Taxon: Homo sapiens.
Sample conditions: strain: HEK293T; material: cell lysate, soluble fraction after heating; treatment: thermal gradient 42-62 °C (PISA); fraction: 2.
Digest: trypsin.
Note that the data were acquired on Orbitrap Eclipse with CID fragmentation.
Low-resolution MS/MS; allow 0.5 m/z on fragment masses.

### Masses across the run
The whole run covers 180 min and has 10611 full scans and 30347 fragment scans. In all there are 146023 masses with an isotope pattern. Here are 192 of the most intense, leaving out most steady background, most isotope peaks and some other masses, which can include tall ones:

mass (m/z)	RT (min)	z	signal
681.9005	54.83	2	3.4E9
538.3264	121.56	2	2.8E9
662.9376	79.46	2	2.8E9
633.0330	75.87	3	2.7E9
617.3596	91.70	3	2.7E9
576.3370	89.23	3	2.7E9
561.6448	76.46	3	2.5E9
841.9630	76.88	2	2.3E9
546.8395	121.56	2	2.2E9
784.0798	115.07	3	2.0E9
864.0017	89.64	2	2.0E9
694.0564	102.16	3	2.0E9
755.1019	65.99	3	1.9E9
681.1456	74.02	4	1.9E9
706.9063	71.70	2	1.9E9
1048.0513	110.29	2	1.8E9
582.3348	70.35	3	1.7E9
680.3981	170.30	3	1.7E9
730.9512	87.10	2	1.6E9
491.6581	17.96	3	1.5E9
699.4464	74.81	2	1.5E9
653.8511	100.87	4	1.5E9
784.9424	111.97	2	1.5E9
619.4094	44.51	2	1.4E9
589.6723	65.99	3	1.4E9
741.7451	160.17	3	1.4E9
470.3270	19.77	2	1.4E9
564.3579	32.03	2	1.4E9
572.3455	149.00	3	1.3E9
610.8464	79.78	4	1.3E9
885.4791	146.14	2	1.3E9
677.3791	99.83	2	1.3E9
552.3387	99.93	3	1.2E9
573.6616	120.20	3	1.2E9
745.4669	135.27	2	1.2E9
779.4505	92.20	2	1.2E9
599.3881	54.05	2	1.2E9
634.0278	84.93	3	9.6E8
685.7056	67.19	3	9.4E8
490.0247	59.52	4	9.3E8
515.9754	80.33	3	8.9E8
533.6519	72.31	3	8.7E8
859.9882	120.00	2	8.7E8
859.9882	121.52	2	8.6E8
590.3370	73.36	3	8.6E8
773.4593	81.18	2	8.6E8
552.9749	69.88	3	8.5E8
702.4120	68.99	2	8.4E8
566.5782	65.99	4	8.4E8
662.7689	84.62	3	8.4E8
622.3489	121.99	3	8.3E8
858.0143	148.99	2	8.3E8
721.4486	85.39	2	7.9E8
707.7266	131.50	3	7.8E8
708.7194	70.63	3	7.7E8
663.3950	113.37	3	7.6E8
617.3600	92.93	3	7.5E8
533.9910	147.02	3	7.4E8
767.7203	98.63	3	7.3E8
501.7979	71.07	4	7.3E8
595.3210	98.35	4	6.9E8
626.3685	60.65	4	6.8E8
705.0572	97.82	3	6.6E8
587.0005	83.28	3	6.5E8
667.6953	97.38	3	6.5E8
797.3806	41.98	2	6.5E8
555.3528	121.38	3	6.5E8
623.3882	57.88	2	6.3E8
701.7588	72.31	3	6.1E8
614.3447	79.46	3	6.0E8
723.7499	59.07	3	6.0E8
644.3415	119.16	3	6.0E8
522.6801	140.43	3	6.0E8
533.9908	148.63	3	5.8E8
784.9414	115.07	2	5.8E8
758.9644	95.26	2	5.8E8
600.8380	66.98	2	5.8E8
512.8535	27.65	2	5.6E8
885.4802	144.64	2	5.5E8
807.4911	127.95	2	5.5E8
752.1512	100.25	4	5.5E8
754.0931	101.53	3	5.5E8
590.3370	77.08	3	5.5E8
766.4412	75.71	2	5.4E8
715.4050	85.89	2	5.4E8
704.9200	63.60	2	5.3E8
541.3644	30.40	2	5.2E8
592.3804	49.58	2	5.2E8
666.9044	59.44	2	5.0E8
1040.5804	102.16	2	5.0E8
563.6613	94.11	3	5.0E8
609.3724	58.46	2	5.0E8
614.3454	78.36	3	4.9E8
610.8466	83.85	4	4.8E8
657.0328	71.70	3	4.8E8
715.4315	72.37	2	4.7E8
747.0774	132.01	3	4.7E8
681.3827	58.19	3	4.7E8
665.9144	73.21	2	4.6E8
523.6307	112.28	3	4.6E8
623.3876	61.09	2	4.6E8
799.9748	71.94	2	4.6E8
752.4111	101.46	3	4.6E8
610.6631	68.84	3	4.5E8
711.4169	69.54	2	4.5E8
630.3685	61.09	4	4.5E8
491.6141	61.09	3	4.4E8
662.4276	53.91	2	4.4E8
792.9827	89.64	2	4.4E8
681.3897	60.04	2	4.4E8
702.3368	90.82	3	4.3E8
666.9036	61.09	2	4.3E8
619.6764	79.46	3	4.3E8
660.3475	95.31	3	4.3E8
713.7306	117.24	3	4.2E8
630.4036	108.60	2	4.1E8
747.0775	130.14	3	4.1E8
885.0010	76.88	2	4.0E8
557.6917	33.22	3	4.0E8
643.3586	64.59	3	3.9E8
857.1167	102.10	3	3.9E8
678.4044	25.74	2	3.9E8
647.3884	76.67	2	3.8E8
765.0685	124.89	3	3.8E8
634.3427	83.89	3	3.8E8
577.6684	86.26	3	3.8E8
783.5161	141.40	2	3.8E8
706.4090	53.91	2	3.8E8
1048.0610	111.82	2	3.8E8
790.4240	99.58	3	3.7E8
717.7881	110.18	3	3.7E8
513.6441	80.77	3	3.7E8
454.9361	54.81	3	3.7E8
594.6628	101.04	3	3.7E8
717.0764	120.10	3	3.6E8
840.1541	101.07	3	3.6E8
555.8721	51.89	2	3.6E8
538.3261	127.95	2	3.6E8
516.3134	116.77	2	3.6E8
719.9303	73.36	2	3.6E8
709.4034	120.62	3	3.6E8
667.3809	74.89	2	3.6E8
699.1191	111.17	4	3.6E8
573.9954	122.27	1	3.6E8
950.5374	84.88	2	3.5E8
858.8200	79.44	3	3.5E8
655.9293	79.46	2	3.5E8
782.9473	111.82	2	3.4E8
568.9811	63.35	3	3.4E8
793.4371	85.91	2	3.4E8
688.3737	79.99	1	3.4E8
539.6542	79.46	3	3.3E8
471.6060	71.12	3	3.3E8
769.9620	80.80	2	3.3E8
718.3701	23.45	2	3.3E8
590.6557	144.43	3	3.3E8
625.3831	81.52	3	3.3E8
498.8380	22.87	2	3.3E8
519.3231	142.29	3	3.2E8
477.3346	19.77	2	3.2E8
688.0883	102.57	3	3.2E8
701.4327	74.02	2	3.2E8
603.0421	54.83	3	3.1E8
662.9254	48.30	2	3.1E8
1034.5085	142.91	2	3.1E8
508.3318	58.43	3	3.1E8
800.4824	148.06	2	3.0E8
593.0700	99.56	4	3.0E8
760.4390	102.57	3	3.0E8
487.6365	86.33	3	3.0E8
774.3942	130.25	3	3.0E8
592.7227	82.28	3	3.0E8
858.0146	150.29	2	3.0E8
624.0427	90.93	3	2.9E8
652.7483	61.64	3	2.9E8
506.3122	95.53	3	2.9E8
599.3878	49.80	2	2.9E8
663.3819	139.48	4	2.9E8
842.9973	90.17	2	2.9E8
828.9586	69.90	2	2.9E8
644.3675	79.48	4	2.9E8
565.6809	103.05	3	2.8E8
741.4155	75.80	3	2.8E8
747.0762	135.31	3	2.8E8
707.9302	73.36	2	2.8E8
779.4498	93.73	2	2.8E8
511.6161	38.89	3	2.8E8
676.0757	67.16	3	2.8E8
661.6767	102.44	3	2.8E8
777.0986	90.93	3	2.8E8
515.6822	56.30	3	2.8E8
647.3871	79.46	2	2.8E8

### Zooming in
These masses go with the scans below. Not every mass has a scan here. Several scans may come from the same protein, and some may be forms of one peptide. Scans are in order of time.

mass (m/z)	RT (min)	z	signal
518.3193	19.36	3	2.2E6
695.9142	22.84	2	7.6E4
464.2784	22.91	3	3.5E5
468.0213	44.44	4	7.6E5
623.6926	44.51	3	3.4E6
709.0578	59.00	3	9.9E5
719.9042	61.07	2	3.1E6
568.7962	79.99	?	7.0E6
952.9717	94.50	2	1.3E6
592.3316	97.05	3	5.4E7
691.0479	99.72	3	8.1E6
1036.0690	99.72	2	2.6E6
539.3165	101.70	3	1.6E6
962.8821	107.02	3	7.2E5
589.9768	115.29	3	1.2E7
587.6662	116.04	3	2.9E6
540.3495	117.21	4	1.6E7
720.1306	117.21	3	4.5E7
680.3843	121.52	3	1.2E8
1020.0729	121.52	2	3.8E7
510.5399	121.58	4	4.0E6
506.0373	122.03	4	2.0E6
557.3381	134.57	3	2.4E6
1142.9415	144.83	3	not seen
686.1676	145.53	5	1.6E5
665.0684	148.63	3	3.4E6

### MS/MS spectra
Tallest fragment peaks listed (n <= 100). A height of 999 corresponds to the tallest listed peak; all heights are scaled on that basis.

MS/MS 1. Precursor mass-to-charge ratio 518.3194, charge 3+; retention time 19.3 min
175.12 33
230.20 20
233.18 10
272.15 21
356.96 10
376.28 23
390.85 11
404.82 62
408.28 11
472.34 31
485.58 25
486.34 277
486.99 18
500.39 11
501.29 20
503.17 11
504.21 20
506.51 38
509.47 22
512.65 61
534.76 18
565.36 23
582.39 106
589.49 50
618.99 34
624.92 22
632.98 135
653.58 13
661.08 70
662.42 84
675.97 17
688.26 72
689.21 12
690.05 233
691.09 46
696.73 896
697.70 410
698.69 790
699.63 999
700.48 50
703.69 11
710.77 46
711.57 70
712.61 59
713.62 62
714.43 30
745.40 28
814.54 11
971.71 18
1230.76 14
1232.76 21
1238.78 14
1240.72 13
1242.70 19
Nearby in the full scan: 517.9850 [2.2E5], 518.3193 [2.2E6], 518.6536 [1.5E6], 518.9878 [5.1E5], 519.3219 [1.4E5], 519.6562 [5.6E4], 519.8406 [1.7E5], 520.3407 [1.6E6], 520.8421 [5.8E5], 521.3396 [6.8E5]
Labelled peaks:
m/z 175.12: y1+
m/z 582.39: y5+
m/z 745.40: y6+
m/z 589.49: y7++
m/z 376.28: b1+
m/z 404.82: b2++
m/z 486.34: b3++
m/z 632.98: b6++
m/z 690.05: b7++
m/z 272.15: y2-NH3+
m/z 565.36: y5-NH3+
m/z 512.65: p-H2O+++
Proposed peptide: [TMTpro]-AK[TMTpro]YPPVNR
Probability: 99%
Source protein: Protein archease (ZBTB8OS, Q8IWT0)

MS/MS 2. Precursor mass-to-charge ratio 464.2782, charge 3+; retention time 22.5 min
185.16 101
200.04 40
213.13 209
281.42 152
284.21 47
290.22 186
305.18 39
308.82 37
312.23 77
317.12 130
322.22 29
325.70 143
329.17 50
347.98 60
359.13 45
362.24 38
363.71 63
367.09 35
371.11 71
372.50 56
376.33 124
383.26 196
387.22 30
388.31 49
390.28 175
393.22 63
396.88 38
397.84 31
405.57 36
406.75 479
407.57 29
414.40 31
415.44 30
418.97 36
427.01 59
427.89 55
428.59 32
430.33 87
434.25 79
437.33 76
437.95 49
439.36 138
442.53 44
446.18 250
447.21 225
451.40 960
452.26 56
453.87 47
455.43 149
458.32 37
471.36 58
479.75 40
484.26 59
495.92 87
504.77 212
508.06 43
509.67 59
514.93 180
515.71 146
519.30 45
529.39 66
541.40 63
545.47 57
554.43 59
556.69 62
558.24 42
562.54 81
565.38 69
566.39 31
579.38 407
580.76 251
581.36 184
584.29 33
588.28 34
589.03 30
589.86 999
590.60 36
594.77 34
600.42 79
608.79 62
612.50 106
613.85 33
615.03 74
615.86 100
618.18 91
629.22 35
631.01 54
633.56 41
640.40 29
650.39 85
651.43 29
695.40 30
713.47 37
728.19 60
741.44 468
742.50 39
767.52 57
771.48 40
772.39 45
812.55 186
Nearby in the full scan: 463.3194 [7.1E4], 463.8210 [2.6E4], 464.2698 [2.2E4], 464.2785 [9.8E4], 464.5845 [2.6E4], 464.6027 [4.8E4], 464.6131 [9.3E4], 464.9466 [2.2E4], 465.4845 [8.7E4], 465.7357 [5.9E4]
Labelled peaks:
m/z 451.40: y1+
m/z 579.38: y2+
m/z 290.22: y2++
m/z 650.39: y3+
m/z 325.70: y3++
m/z 390.28: y4++
m/z 504.77: y7++
m/z 589.86: y9++
m/z 213.13: b2+
m/z 284.21: b3+
m/z 383.26: b4+
m/z 484.26: b5+
m/z 541.40: b6+
m/z 612.50: b7+
m/z 741.44: b8+
m/z 812.55: b9+
m/z 406.75: b9++
m/z 495.92: y7-H2O++
m/z 185.16: a2+
m/z 452.26: y1+ 13C
m/z 651.43: y3+ 13C
m/z 742.50: b8+ 13C
Proposed peptide: IVAVTGAEAQK[TMTpro]
Probability: 99%
Source protein: Alanine--tRNA ligase, cytoplasmic (AARS1, P49588)

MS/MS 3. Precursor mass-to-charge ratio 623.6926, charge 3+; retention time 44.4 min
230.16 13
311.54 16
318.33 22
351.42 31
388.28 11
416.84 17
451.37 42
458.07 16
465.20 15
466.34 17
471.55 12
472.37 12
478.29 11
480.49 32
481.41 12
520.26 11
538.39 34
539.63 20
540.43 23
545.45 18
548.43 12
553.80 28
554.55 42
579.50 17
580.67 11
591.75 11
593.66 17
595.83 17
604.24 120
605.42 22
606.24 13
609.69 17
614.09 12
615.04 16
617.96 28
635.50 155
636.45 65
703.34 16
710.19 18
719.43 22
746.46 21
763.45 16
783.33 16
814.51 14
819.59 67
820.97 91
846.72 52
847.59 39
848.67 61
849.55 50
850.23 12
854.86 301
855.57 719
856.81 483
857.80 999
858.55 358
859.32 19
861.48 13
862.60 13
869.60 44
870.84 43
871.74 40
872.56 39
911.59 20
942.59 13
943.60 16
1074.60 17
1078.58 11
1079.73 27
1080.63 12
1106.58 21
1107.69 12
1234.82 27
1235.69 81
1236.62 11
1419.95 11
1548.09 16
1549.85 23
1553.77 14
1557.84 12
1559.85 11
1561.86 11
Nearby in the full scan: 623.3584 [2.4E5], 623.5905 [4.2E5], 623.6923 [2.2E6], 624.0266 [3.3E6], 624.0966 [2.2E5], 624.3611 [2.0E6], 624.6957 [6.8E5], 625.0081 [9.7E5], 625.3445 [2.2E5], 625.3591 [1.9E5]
Labelled peaks:
m/z 451.37: y1+
m/z 538.39: y2+
m/z 635.50: y3+
m/z 318.33: y3++
m/z 480.49: b5++
m/z 1106.58: b6+
m/z 553.80: b6++
m/z 1234.82: b7+
m/z 746.46: y4-NH3+
m/z 604.24: b2-NH3+
m/z 605.42: b2-NH3+ 13C
m/z 636.45: y3+ 13C
m/z 1107.69: b6+ 13C
Proposed peptide: [TMTpro]-C[Carbamidomethyl]RPLQFQPSK[TMTpro]
Probability: 90%
Source protein: Arginyl-tRNA--protein transferase 1 (ATE1, O95260)

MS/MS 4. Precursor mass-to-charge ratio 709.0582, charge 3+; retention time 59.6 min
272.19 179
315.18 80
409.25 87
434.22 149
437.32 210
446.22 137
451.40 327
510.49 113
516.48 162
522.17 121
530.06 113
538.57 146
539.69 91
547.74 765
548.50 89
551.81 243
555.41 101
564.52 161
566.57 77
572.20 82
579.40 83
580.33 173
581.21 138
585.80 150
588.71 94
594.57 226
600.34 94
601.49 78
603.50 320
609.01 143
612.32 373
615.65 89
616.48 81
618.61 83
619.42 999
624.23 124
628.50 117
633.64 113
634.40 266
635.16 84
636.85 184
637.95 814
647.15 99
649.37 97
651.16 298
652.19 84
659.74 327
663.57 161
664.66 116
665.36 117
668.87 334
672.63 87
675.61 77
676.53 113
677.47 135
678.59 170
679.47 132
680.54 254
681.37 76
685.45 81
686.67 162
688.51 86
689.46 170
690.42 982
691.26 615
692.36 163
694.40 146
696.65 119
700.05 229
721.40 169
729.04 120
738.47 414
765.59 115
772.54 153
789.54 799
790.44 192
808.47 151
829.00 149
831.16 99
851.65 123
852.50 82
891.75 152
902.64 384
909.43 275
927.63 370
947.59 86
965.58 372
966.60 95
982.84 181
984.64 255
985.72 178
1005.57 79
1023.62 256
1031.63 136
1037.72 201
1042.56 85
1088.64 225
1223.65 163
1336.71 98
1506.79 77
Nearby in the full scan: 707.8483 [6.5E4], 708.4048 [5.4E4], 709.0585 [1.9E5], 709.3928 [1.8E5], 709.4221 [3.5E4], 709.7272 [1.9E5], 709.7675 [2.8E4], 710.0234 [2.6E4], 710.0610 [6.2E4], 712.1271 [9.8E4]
Labelled peaks:
m/z 272.19: y2+
m/z 409.25: y3+
m/z 619.42: y5+
m/z 690.42: y6+
m/z 789.54: y7+
m/z 902.64: y8+
m/z 1031.63: y9+
m/z 516.48: y9++
m/z 1088.64: y10+
m/z 609.01: y11++
m/z 659.74: y12++
m/z 434.22: b1+
m/z 634.40: b3+
m/z 721.40: b4+
m/z 808.47: b5+
m/z 909.43: b6+
m/z 1037.72: b7+
m/z 547.74: b8++
m/z 1223.65: b9+
m/z 612.32: b9++
m/z 1336.71: b10+
m/z 668.87: b10++
m/z 1506.79: b12+
m/z 927.63: b15++
m/z 603.50: b9-H2O++
Proposed peptide: [TMTpro]-ELSSSTQGELVAPLHPR
Probability: 99%
Source protein: Pleckstrin homology domain-containing family G member 3 (PLEKHG3, A1L390)

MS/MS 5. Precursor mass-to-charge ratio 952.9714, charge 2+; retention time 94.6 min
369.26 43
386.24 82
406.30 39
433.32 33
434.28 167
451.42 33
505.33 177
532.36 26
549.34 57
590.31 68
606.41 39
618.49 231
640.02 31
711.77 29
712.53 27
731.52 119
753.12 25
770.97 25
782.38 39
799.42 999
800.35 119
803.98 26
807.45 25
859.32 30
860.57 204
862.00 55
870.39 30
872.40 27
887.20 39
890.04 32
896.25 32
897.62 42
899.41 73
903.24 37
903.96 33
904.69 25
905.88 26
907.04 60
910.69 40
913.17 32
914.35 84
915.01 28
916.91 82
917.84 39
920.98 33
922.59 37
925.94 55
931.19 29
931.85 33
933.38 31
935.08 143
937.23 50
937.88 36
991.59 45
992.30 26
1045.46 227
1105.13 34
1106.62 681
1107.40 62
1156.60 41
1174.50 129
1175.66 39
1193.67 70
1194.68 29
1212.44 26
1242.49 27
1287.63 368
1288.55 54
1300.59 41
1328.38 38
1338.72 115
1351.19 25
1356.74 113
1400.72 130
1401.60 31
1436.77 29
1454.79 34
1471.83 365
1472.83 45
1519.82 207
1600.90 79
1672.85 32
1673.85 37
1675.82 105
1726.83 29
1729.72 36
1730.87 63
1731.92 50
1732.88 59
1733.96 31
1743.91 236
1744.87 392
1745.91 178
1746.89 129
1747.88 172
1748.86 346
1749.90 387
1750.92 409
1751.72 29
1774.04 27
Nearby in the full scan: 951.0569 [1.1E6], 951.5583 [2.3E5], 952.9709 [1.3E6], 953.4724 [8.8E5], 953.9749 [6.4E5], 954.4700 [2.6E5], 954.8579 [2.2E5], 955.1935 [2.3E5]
Labelled peaks:
m/z 386.24: y3+
m/z 549.34: y4+
m/z 799.42: y6+
m/z 914.35: y7+
m/z 1045.46: y8+
m/z 1174.50: y9+
m/z 1287.63: y10+
m/z 1400.72: y11+
m/z 1471.83: y12+
m/z 434.28: b1+
m/z 505.33: b2+
m/z 618.49: b3+
m/z 731.52: b4+
m/z 860.57: b5+
m/z 991.59: b6+
m/z 1106.62: b7+
m/z 1193.67: b8+
m/z 1356.74: b9+
m/z 1519.82: b10+
m/z 1730.87: b12+
m/z 369.26: y3-NH3+
m/z 532.36: y4-NH3+
m/z 782.38: y6-NH3+
m/z 1156.60: y9-H2O+
m/z 1454.79: y12-NH3+
m/z 1338.72: b9-H2O+
m/z 406.30: a1+
m/z 800.35: y6+ 13C
m/z 1194.68: b8+ 13C
m/z 1288.55: y10+ 13C
m/z 1401.60: y11+ 13C
m/z 1472.83: y12+ 13C
m/z 1731.92: b12+ 13C
Proposed peptide: [TMTpro]-EAILEMDSYYPNR
Probability: 99%
Source protein: Pleckstrin homology domain-containing family G member 3 (PLEKHG3, A1L390)

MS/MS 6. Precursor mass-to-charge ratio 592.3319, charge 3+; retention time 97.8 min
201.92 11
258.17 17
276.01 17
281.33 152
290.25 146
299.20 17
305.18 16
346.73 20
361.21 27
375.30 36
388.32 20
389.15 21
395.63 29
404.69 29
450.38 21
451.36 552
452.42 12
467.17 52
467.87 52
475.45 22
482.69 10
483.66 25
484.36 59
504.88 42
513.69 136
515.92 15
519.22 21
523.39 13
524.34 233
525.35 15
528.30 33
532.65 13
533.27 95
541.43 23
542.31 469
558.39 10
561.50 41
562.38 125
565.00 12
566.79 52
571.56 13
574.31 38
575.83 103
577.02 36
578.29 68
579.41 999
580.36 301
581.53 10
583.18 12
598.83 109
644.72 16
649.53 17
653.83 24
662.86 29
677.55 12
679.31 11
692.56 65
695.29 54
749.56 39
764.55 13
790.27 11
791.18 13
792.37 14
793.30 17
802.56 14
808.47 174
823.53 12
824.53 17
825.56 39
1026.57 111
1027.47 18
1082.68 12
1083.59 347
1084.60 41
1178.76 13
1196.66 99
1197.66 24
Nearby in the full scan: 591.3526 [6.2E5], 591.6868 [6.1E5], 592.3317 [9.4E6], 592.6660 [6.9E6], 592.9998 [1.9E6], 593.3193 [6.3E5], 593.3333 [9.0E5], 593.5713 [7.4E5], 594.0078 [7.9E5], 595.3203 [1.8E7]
Labelled peaks:
m/z 451.36: y1+
m/z 579.41: y2+
m/z 290.25: y2++
m/z 692.56: y3+
m/z 346.73: y3++
m/z 1083.59: b7+
m/z 542.31: b7++
m/z 1196.66: b8+
m/z 561.50: y2-H2O+
m/z 533.27: b7-H2O++
m/z 653.83: b9-H2O++
m/z 562.38: b2-H2O+ or y2-NH3+
m/z 598.83: b8++ or y8++
m/z 452.42: y1+ 13C
m/z 1084.60: b7+ 13C
m/z 1197.66: b8+ 13C
Proposed peptide: [TMTpro]-QFSSVDDLQK[TMTpro]
Probability: 99%
Source protein: Zinc finger protein 423 (ZNF423, Q2M1K9)

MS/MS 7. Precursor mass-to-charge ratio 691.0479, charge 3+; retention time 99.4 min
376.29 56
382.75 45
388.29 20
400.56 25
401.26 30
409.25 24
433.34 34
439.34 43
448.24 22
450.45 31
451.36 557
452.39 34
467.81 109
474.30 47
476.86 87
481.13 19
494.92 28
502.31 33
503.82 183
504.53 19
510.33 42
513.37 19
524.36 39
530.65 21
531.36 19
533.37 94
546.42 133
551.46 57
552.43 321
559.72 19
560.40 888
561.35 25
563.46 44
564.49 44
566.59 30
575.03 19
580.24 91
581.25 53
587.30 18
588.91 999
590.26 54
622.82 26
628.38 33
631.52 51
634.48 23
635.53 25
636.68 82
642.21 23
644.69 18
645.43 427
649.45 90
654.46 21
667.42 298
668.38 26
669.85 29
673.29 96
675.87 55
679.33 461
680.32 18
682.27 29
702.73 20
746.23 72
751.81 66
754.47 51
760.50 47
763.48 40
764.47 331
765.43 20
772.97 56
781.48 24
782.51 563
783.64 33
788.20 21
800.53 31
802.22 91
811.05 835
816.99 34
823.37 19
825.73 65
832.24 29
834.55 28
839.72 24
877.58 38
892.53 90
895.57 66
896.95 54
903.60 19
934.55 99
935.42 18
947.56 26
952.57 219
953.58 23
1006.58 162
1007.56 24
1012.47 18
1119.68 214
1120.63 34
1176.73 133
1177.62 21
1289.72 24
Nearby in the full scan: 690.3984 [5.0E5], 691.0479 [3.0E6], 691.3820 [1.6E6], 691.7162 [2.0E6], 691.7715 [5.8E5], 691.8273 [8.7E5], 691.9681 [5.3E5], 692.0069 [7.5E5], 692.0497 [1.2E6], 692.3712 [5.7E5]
Labelled peaks:
m/z 451.36: y1+
m/z 552.43: y2+
m/z 667.42: y3+
m/z 782.51: y4+
m/z 895.57: y5+
m/z 952.57: y6+
m/z 476.86: y6++
m/z 533.37: y7++
m/z 654.46: y9++
m/z 763.48: y10++
m/z 546.42: b2+
m/z 764.47: b3+
m/z 892.53: b4+
m/z 1006.58: b5+
m/z 503.82: b5++
m/z 1119.68: b6+
m/z 560.40: b6++
m/z 1176.73: b7+
m/z 588.91: b7++
m/z 1289.72: b8+
m/z 645.43: b8++
m/z 811.05: b11++
m/z 649.45: y3-H2O+
m/z 877.58: y5-H2O+
m/z 934.55: y6-H2O+
m/z 467.81: y6-H2O++
m/z 636.68: b8-H2O++
m/z 802.22: b11-H2O++
m/z 452.39: y1+ 13C
m/z 668.38: y3+ 13C
m/z 783.64: y4+ 13C
m/z 935.42: y6-H2O+ 13C
m/z 953.58: y6+ 13C
m/z 1007.56: b5+ 13C
m/z 1120.63: b6+ 13C
m/z 1177.62: b7+ 13C
Proposed peptide: [TMTpro]-QIW[Dioxidation]QNLGLDDTK[TMTpro]
Probability: 90%
Source protein: Alanine--tRNA ligase, cytoplasmic (AARS1, P49588)

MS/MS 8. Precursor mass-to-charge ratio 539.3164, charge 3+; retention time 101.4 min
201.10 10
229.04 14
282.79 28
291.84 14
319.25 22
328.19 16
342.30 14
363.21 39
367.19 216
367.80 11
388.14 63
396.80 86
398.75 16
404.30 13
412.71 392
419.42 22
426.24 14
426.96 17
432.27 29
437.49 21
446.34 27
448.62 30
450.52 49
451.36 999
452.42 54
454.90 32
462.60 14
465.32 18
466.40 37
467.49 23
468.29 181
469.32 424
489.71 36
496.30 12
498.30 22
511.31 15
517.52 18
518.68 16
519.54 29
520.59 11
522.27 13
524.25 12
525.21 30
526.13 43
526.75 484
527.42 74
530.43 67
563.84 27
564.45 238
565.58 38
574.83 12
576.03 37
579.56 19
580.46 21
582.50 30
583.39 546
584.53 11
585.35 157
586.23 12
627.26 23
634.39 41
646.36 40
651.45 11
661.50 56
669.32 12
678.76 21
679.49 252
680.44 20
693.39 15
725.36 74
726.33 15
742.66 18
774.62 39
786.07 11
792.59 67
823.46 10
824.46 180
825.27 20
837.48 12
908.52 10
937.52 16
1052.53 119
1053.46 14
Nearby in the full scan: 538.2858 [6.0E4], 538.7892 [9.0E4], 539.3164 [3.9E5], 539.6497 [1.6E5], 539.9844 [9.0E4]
Labelled peaks:
m/z 451.36: y1+
m/z 564.45: y2+
m/z 282.79: y2++
m/z 679.49: y3+
m/z 792.59: y4+
m/z 396.80: y4++
m/z 446.34: y5++
m/z 468.29: b1+
m/z 725.36: b3+
m/z 824.46: b4+
m/z 412.71: b4++
m/z 469.32: b5++
m/z 1052.53: b6+
m/z 583.39: b7++
m/z 661.50: y3-H2O+
m/z 526.75: b6++ or y6++
m/z 452.42: y1+ 13C
m/z 565.58: y2+ 13C
m/z 680.44: y3+ 13C
m/z 726.33: b3+ 13C
m/z 825.27: b4+ 13C
m/z 1053.46: b6+ 13C
Proposed peptide: [TMTpro]-YPC[Carbamidomethyl]VLDLK[TMTpro]
Probability: 99%
Source protein: Inositol hexakisphosphate kinase 1 (IP6K1, Q92551)

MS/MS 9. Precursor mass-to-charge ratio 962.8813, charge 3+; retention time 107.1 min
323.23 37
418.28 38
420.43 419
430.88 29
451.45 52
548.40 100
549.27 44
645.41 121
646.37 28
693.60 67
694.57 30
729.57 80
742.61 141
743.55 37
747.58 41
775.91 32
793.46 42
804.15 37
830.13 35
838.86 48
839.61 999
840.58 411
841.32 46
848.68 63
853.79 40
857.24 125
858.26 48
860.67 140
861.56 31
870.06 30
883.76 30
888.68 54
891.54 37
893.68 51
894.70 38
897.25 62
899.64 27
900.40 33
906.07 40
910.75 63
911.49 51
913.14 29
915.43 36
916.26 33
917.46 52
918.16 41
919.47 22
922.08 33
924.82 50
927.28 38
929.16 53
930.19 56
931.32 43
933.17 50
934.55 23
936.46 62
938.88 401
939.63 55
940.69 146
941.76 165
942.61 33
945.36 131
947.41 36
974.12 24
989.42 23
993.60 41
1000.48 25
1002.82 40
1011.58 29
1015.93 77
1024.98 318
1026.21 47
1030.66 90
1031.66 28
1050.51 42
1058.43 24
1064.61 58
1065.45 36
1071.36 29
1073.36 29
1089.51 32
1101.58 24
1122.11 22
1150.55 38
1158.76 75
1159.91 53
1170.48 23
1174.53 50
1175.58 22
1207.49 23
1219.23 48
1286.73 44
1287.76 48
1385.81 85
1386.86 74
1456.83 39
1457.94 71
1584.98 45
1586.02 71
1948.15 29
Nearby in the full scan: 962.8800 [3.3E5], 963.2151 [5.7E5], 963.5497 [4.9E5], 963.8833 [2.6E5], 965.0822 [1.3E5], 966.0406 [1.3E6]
Labelled peaks:
m/z 451.45: y1+
m/z 548.40: y2+
m/z 645.41: y3+
m/z 742.61: y4+
m/z 839.61: y5+
m/z 420.43: y5++
m/z 940.69: y6+
m/z 929.16: y14++
m/z 418.28: b1+
m/z 747.58: b4+
m/z 860.67: b5+
m/z 1030.66: b7+
m/z 1158.76: b8+
m/z 1286.73: b9+
m/z 1385.81: b10+
m/z 693.60: b10++
m/z 1456.83: b11+
m/z 1584.98: b12+
m/z 857.24: b13++
m/z 938.88: b14++
m/z 974.12: b15++
m/z 1024.98: b16++
m/z 941.76: b6-H2O+
m/z 549.27: y2+ 13C
m/z 646.37: y3+ 13C
m/z 743.55: y4+ 13C
m/z 840.58: y5+ 13C
m/z 861.56: b5+ 13C
m/z 1031.66: b7+ 13C
m/z 1159.91: b8+ 13C
m/z 1386.86: b10+ 13C
Proposed peptide: [TMTpro]-INSQLVAQQVAQQYATPPPPK[TMTpro]
Probability: 99%
Source protein: RING1 and YY1-binding protein (RYBP, Q8N488)

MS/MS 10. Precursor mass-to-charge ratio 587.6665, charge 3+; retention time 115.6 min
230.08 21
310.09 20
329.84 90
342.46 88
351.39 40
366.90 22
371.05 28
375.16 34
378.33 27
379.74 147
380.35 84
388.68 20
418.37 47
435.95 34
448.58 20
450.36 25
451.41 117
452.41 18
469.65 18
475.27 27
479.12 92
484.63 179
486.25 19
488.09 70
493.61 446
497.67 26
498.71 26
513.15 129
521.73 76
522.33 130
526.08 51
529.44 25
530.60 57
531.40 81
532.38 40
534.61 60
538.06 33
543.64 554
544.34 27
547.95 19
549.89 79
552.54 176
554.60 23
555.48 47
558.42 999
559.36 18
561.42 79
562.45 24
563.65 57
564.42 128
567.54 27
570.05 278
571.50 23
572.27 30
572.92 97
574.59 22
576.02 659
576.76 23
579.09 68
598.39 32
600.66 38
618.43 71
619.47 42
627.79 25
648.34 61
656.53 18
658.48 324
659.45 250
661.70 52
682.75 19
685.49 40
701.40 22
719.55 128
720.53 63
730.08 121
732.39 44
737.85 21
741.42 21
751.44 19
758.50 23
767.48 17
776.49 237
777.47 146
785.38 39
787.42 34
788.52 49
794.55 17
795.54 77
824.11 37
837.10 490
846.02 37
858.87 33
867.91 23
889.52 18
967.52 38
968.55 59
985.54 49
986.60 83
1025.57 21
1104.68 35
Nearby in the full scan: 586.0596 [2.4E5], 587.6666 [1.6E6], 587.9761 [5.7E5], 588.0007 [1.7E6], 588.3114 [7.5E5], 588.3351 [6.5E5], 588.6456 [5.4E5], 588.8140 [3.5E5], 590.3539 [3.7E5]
Labelled peaks:
m/z 375.16: y3+
m/z 561.42: y4+
m/z 658.48: y5+
m/z 329.84: y5++
m/z 787.42: y6+
m/z 985.54: y8+
m/z 493.61: y8++
m/z 418.37: b1+
m/z 531.40: b2+
m/z 618.43: b3+
m/z 719.55: b4+
m/z 776.49: b5+
m/z 552.54: b8++
m/z 479.12: b7-H2O++
m/z 543.64: b8-H2O++
m/z 562.45: y4+ 13C
m/z 720.53: b4+ 13C
m/z 777.47: b5+ 13C
Proposed peptide: [TMTpro]-LLSTGPTEPWSIR
Probability: 99%
Source protein: Bromodomain-containing protein 8 (BRD8, Q9H0E9)

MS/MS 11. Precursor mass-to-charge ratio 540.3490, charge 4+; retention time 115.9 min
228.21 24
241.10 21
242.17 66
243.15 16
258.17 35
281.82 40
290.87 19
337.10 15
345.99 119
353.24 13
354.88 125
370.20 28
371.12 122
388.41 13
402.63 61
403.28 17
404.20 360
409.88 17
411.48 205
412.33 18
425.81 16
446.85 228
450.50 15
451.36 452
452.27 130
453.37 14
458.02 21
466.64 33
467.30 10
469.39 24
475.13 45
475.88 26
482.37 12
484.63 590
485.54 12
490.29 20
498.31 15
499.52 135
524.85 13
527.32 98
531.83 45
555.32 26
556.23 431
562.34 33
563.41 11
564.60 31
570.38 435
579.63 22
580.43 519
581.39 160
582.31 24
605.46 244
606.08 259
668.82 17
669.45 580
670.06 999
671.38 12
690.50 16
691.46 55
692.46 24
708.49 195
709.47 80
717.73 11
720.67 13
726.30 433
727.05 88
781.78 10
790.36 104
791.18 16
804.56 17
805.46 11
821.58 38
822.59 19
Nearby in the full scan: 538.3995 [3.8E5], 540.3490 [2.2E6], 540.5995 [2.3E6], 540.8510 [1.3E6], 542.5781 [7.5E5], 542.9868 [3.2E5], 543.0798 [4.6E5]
Labelled peaks:
m/z 451.36: y1+
m/z 580.43: y2+
m/z 708.49: y3+
m/z 354.88: y3++
m/z 821.58: y4+
m/z 411.48: y4++
m/z 499.52: b3++
m/z 556.23: b4++
m/z 605.46: b5++
m/z 669.45: b6++
m/z 726.30: b7++
m/z 790.36: b8++
m/z 562.34: y2-H2O+
m/z 691.46: y3-NH3+
m/z 452.27: y1+ 13C
m/z 563.41: y2-H2O+ 13C
m/z 692.46: y3-NH3+ 13C
m/z 709.47: y3+ 13C
m/z 822.59: y4+ 13C
Proposed peptide: [TMTpro]-K[TMTpro]LFLVQLQEK[TMTpro]
Probability: 99%
Source protein: Cleavage and polyadenylation specificity factor subunit 5 (NUDT21, O43809)

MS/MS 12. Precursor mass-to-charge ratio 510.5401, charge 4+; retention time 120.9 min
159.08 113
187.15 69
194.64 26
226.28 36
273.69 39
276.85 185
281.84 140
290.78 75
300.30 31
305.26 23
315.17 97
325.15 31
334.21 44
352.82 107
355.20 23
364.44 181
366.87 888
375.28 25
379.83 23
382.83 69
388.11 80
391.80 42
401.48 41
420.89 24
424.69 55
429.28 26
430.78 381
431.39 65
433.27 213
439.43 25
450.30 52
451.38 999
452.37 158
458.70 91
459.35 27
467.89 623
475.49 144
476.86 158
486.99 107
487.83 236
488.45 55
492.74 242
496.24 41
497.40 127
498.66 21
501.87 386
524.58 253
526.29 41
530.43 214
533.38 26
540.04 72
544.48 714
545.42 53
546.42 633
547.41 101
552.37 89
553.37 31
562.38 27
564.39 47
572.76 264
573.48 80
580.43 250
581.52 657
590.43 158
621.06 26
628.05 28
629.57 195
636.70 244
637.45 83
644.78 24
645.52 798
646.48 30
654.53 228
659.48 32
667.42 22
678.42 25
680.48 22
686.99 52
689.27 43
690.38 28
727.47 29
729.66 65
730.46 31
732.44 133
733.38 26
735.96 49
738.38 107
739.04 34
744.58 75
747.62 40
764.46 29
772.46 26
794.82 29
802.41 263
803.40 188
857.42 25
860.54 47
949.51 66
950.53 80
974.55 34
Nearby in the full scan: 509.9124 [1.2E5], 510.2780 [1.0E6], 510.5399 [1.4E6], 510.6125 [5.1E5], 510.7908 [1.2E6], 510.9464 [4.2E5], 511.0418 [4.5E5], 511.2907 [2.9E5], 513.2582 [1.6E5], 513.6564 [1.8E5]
Relative to scan 7, the neutral mass is about 31.99 Da lighter. The peaks in common include scan 7's b2+, y1+, y2+, y3+, y6++, y7++ and y9++. Shifted by that mass, divided by the ion's charge: scan 7's b3+ to 732.44, b4+ to 860.54, b5+ to 974.55, b6++ to 544.48, b7++ to 572.76.
Labelled peaks:
m/z 451.38: y1+
m/z 552.37: y2+
m/z 276.85: y2++
m/z 667.42: y3+
m/z 476.86: y6++
m/z 533.38: y7++
m/z 590.43: y8++
m/z 654.53: y9++
m/z 433.27: b1+
m/z 546.42: b2+
m/z 732.44: b3+
m/z 366.87: b3++
m/z 860.54: b4+
m/z 430.78: b4++
m/z 974.55: b5+
m/z 544.48: b6++
m/z 572.76: b7++
m/z 629.57: b8++
m/z 764.46: y4-H2O+
m/z 467.89: y6-H2O++
m/z 581.52: y8-H2O++
m/z 645.52: y9-H2O++
m/z 159.08: immonium W
m/z 452.37: y1+ 13C
m/z 547.41: b2+ 13C
m/z 553.37: y2+ 13C
m/z 733.38: b3+ 13C
Proposed peptide: [TMTpro]-QIWQNLGLDDTK[TMTpro]
Probability: 99%
Source protein: Alanine--tRNA ligase, cytoplasmic (AARS1, P49588)

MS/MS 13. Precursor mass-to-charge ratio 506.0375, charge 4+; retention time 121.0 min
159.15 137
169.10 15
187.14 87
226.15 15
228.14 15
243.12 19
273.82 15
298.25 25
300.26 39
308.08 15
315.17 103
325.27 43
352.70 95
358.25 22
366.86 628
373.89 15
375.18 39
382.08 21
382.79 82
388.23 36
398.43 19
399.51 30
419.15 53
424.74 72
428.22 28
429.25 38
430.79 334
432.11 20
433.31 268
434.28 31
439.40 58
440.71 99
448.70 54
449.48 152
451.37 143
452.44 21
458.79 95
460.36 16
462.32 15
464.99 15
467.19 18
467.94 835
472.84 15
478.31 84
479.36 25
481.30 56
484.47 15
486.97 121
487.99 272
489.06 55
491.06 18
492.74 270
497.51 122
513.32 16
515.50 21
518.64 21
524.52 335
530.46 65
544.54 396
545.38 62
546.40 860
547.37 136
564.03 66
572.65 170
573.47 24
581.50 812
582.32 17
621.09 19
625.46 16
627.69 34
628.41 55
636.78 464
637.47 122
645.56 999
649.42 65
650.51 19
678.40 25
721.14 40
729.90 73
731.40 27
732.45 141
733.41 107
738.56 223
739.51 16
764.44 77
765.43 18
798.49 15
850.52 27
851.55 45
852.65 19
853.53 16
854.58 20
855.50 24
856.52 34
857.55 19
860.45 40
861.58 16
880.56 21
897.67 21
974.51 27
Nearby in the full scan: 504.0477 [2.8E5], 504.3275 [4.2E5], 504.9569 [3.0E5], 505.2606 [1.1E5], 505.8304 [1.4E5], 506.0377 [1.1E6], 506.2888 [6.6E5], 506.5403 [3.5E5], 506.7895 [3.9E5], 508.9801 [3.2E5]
Against scan 12, the neutral mass is about 18.01 Da lighter. Recurring here: scan 12's b1+, b2+, b3+, b3++, b4++, b5+, b6++ and y1+. Shifted by that mass, divided by the ion's charge: scan 12's y3+ to 649.42, y6++ to 467.94, y7++ to 524.52, y8++ to 581.50, y9++ to 645.56.
Labelled peaks:
m/z 451.37: y1+
m/z 649.42: y3+
m/z 764.44: y4+
m/z 382.79: y4++
m/z 467.94: y6++
m/z 524.52: y7++
m/z 581.50: y8++
m/z 645.56: y9++
m/z 738.56: y10++
m/z 433.31: b1+
m/z 546.40: b2+
m/z 732.45: b3+
m/z 366.86: b3++
m/z 430.79: b4++
m/z 974.51: b5+
m/z 487.99: b5++
m/z 544.54: b6++
m/z 458.79: y6-H2O++
m/z 572.65: y8-H2O++ or b7++
m/z 159.15: immonium W
m/z 452.44: y1+ 13C
m/z 547.37: b2+ 13C
m/z 650.51: y3+ 13C
m/z 765.43: y4+ 13C
Proposed peptide: [TMTpro]-QIWQNLGLDDT[Dehydrated]K[TMTpro]
Probability: 55%
Other contenders: [TMTpro]-QIWQNLGLDD[Dehydrated]TK[TMTpro], 30%; none of these, 15%
Positional isomers that this scan does not fully resolve.
Source protein: Alanine--tRNA ligase, cytoplasmic (AARS1, P49588)

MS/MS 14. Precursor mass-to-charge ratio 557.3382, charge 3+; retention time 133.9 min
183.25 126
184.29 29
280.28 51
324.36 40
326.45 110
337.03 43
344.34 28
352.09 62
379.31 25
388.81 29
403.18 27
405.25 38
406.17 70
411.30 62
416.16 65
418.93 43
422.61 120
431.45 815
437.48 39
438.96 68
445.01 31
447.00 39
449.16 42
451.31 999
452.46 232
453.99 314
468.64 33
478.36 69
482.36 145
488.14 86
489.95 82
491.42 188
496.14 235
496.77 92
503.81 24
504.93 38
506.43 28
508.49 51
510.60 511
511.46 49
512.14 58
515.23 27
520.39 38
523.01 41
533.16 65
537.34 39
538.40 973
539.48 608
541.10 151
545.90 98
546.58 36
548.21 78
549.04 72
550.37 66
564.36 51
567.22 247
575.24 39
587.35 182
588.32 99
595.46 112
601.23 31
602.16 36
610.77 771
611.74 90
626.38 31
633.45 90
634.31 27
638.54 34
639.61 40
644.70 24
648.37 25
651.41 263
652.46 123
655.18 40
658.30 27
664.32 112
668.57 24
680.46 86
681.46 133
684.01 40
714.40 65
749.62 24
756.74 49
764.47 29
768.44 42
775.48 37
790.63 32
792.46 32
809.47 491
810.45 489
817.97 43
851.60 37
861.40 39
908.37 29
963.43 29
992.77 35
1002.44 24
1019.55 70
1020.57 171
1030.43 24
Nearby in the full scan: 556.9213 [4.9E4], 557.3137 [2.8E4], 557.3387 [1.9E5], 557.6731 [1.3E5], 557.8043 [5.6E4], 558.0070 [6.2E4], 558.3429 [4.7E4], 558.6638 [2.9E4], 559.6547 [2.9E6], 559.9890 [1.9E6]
Labelled peaks:
m/z 451.31: y1+
m/z 538.40: y2+
m/z 651.41: y3+
m/z 326.45: y3++
m/z 764.47: y4+
m/z 431.45: y5++
m/z 496.14: y6++
m/z 680.46: b3+
m/z 809.47: b4+
m/z 453.99: b5++
m/z 1019.55: b6+
m/z 510.60: b6++
m/z 567.22: b7++
m/z 610.77: b8++
m/z 633.45: y3-H2O+
m/z 452.46: y1+ 13C
m/z 634.31: y3-H2O+ 13C
Proposed peptide: [TMTpro]-DLFEPILSK[TMTpro]
Probability: 99%
Source protein: Inositol hexakisphosphate kinase 1 (IP6K1, Q92551)

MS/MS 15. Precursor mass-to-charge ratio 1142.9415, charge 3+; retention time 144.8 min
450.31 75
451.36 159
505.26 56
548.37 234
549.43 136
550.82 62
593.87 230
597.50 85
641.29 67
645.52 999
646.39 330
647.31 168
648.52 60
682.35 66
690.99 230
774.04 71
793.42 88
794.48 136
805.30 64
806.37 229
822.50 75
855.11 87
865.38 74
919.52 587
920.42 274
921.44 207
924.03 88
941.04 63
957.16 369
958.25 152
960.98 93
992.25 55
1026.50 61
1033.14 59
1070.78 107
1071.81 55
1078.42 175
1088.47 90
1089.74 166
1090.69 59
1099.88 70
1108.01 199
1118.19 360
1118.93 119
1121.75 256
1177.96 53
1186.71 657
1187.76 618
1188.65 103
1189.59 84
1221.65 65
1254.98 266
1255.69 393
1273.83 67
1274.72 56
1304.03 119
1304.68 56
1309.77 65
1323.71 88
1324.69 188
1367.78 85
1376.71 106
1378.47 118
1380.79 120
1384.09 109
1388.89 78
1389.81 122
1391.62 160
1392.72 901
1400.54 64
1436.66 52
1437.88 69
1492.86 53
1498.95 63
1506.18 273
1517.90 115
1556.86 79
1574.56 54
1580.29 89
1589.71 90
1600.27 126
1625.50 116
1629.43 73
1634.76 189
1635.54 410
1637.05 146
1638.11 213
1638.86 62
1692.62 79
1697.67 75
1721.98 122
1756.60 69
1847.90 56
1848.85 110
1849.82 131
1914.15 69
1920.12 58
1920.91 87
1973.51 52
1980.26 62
Labelled peaks:
m/z 451.36: y1+
m/z 548.37: y2+
m/z 645.52: y3+
m/z 1089.74: y7+
m/z 1186.71: y8+
m/z 593.87: y8++
m/z 1323.71: y9+
m/z 1380.79: y10+
m/z 690.99: y10++
m/z 1254.98: y21++
m/z 805.30: b4+
m/z 919.52: b5+
m/z 1273.83: b9+
m/z 1847.90: b14+
m/z 1391.62: b23++
m/z 1255.69: b9-H2O+
m/z 646.39: y3+ 13C
m/z 920.42: b5+ 13C
m/z 1090.69: y7+ 13C
m/z 1187.76: y8+ 13C
m/z 1274.72: b9+ 13C
Proposed peptide: [TMTpro]-LMQQNPAGELEGFQAQGHPPSLFPPK[TMTpro]
Probability: 99%
Source protein: Arginyl-tRNA--protein transferase 1 (ATE1, O95260)

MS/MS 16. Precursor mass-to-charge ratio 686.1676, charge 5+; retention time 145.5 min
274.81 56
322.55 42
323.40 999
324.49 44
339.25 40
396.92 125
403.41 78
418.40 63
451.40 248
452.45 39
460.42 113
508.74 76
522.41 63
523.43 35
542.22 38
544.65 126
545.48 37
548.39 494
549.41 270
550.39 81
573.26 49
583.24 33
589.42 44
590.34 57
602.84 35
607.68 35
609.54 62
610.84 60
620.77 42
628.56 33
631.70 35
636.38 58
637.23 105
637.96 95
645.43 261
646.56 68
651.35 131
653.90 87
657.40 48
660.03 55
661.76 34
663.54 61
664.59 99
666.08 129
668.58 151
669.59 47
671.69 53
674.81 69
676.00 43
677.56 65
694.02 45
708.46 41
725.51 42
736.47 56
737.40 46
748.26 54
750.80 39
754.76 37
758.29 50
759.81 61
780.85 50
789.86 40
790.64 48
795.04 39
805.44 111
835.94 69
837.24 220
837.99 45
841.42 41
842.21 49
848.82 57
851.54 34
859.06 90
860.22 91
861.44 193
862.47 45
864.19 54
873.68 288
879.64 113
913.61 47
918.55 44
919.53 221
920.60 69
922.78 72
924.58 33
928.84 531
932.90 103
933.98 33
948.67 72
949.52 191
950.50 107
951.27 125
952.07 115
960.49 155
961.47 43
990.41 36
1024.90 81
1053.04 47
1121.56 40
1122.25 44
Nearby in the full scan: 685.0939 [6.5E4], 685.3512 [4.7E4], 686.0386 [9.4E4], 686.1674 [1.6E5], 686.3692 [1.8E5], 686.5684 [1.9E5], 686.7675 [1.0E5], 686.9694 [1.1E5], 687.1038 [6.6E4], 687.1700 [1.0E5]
Same neutral mass as scan 15, in a different charge state. The peaks in common include that scan's b4+, b5+, y1+, y2+ and y3+.
Labelled peaks:
m/z 451.40: y1+
m/z 548.39: y2+
m/z 645.43: y3+
m/z 323.40: y3++
m/z 396.92: y4++
m/z 418.40: b1+
m/z 805.44: b4+
m/z 919.53: b5+
m/z 460.42: b5++
m/z 452.45: y1+ 13C
m/z 646.56: y3+ 13C
m/z 920.60: b5+ 13C
Proposed peptide: [TMTpro]-LMQQNPAGELEGFQAQGHPPSLFPPK[TMTpro]
Probability: 98%
Source protein: Arginyl-tRNA--protein transferase 1 (ATE1, O95260)

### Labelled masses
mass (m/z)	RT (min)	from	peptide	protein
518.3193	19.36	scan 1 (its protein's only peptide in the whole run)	[TMTpro]-AK[TMTpro]YPPVNR	ZBTB8OS (rests on one peptide)
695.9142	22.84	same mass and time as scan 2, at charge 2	IVAVTGAEAQK[TMTpro]	AARS1
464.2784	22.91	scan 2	IVAVTGAEAQK[TMTpro]	AARS1
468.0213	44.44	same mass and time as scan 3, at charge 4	[TMTpro]-C[Carbamidomethyl]RPLQFQPSK[TMTpro]	ATE1
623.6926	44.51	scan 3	[TMTpro]-C[Carbamidomethyl]RPLQFQPSK[TMTpro]	ATE1
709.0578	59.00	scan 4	[TMTpro]-ELSSSTQGELVAPLHPR	PLEKHG3
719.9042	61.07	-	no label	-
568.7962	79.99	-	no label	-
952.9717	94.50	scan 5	[TMTpro]-EAILEMDSYYPNR	PLEKHG3
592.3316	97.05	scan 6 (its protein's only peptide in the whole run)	[TMTpro]-QFSSVDDLQK[TMTpro]	ZNF423 (rests on one peptide)
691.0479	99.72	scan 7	[TMTpro]-QIW[Dioxidation]QNLGLDDTK[TMTpro]	AARS1
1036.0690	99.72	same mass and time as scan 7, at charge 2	[TMTpro]-QIW[Dioxidation]QNLGLDDTK[TMTpro]	AARS1
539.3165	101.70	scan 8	[TMTpro]-YPC[Carbamidomethyl]VLDLK[TMTpro]	IP6K1
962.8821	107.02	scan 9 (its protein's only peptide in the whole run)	[TMTpro]-INSQLVAQQVAQQYATPPPPK[TMTpro]	RYBP (rests on one peptide)
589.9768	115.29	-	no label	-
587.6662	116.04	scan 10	[TMTpro]-LLSTGPTEPWSIR	BRD8
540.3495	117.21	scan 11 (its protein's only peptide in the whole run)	[TMTpro]-K[TMTpro]LFLVQLQEK[TMTpro]	NUDT21 (rests on one peptide)
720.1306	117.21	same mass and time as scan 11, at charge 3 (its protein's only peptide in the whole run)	[TMTpro]-K[TMTpro]LFLVQLQEK[TMTpro]	NUDT21 (rests on one peptide)
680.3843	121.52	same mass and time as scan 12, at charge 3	[TMTpro]-QIWQNLGLDDTK[TMTpro]	AARS1
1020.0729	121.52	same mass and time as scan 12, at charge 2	[TMTpro]-QIWQNLGLDDTK[TMTpro]	AARS1
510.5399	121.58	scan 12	[TMTpro]-QIWQNLGLDDTK[TMTpro]	AARS1
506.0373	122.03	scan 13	[TMTpro]-QIWQNLGLDDT[Dehydrated]K[TMTpro] (site uncertain)	AARS1
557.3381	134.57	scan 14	[TMTpro]-DLFEPILSK[TMTpro]	IP6K1
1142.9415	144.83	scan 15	[TMTpro]-LMQQNPAGELEGFQAQGHPPSLFPPK[TMTpro]	ATE1
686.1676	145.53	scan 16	[TMTpro]-LMQQNPAGELEGFQAQGHPPSLFPPK[TMTpro]	ATE1
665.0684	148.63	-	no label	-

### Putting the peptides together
- Scans 2, 7, 12 and 13: 2 peptides of Alanine--tRNA ligase, cytoplasmic (AARS1, P49588). These scans cover residues 154-165 and 752-762 of its 968 residues.
- Scans 3, 15 and 16: 2 peptides of Arginyl-tRNA--protein transferase 1 (ATE1, O95260). These scans cover residues 79-88 and 220-245 of its 518 residues.
- Scans 4 and 5: 2 peptides of Pleckstrin homology domain-containing family G member 3 (PLEKHG3, A1L390). These scans cover residues 407-419 and 890-906 of its 1219 residues.
- Scans 8 and 14: 2 peptides of Inositol hexakisphosphate kinase 1 (IP6K1, Q92551). These scans cover residues 219-226 and 306-314 of its 441 residues.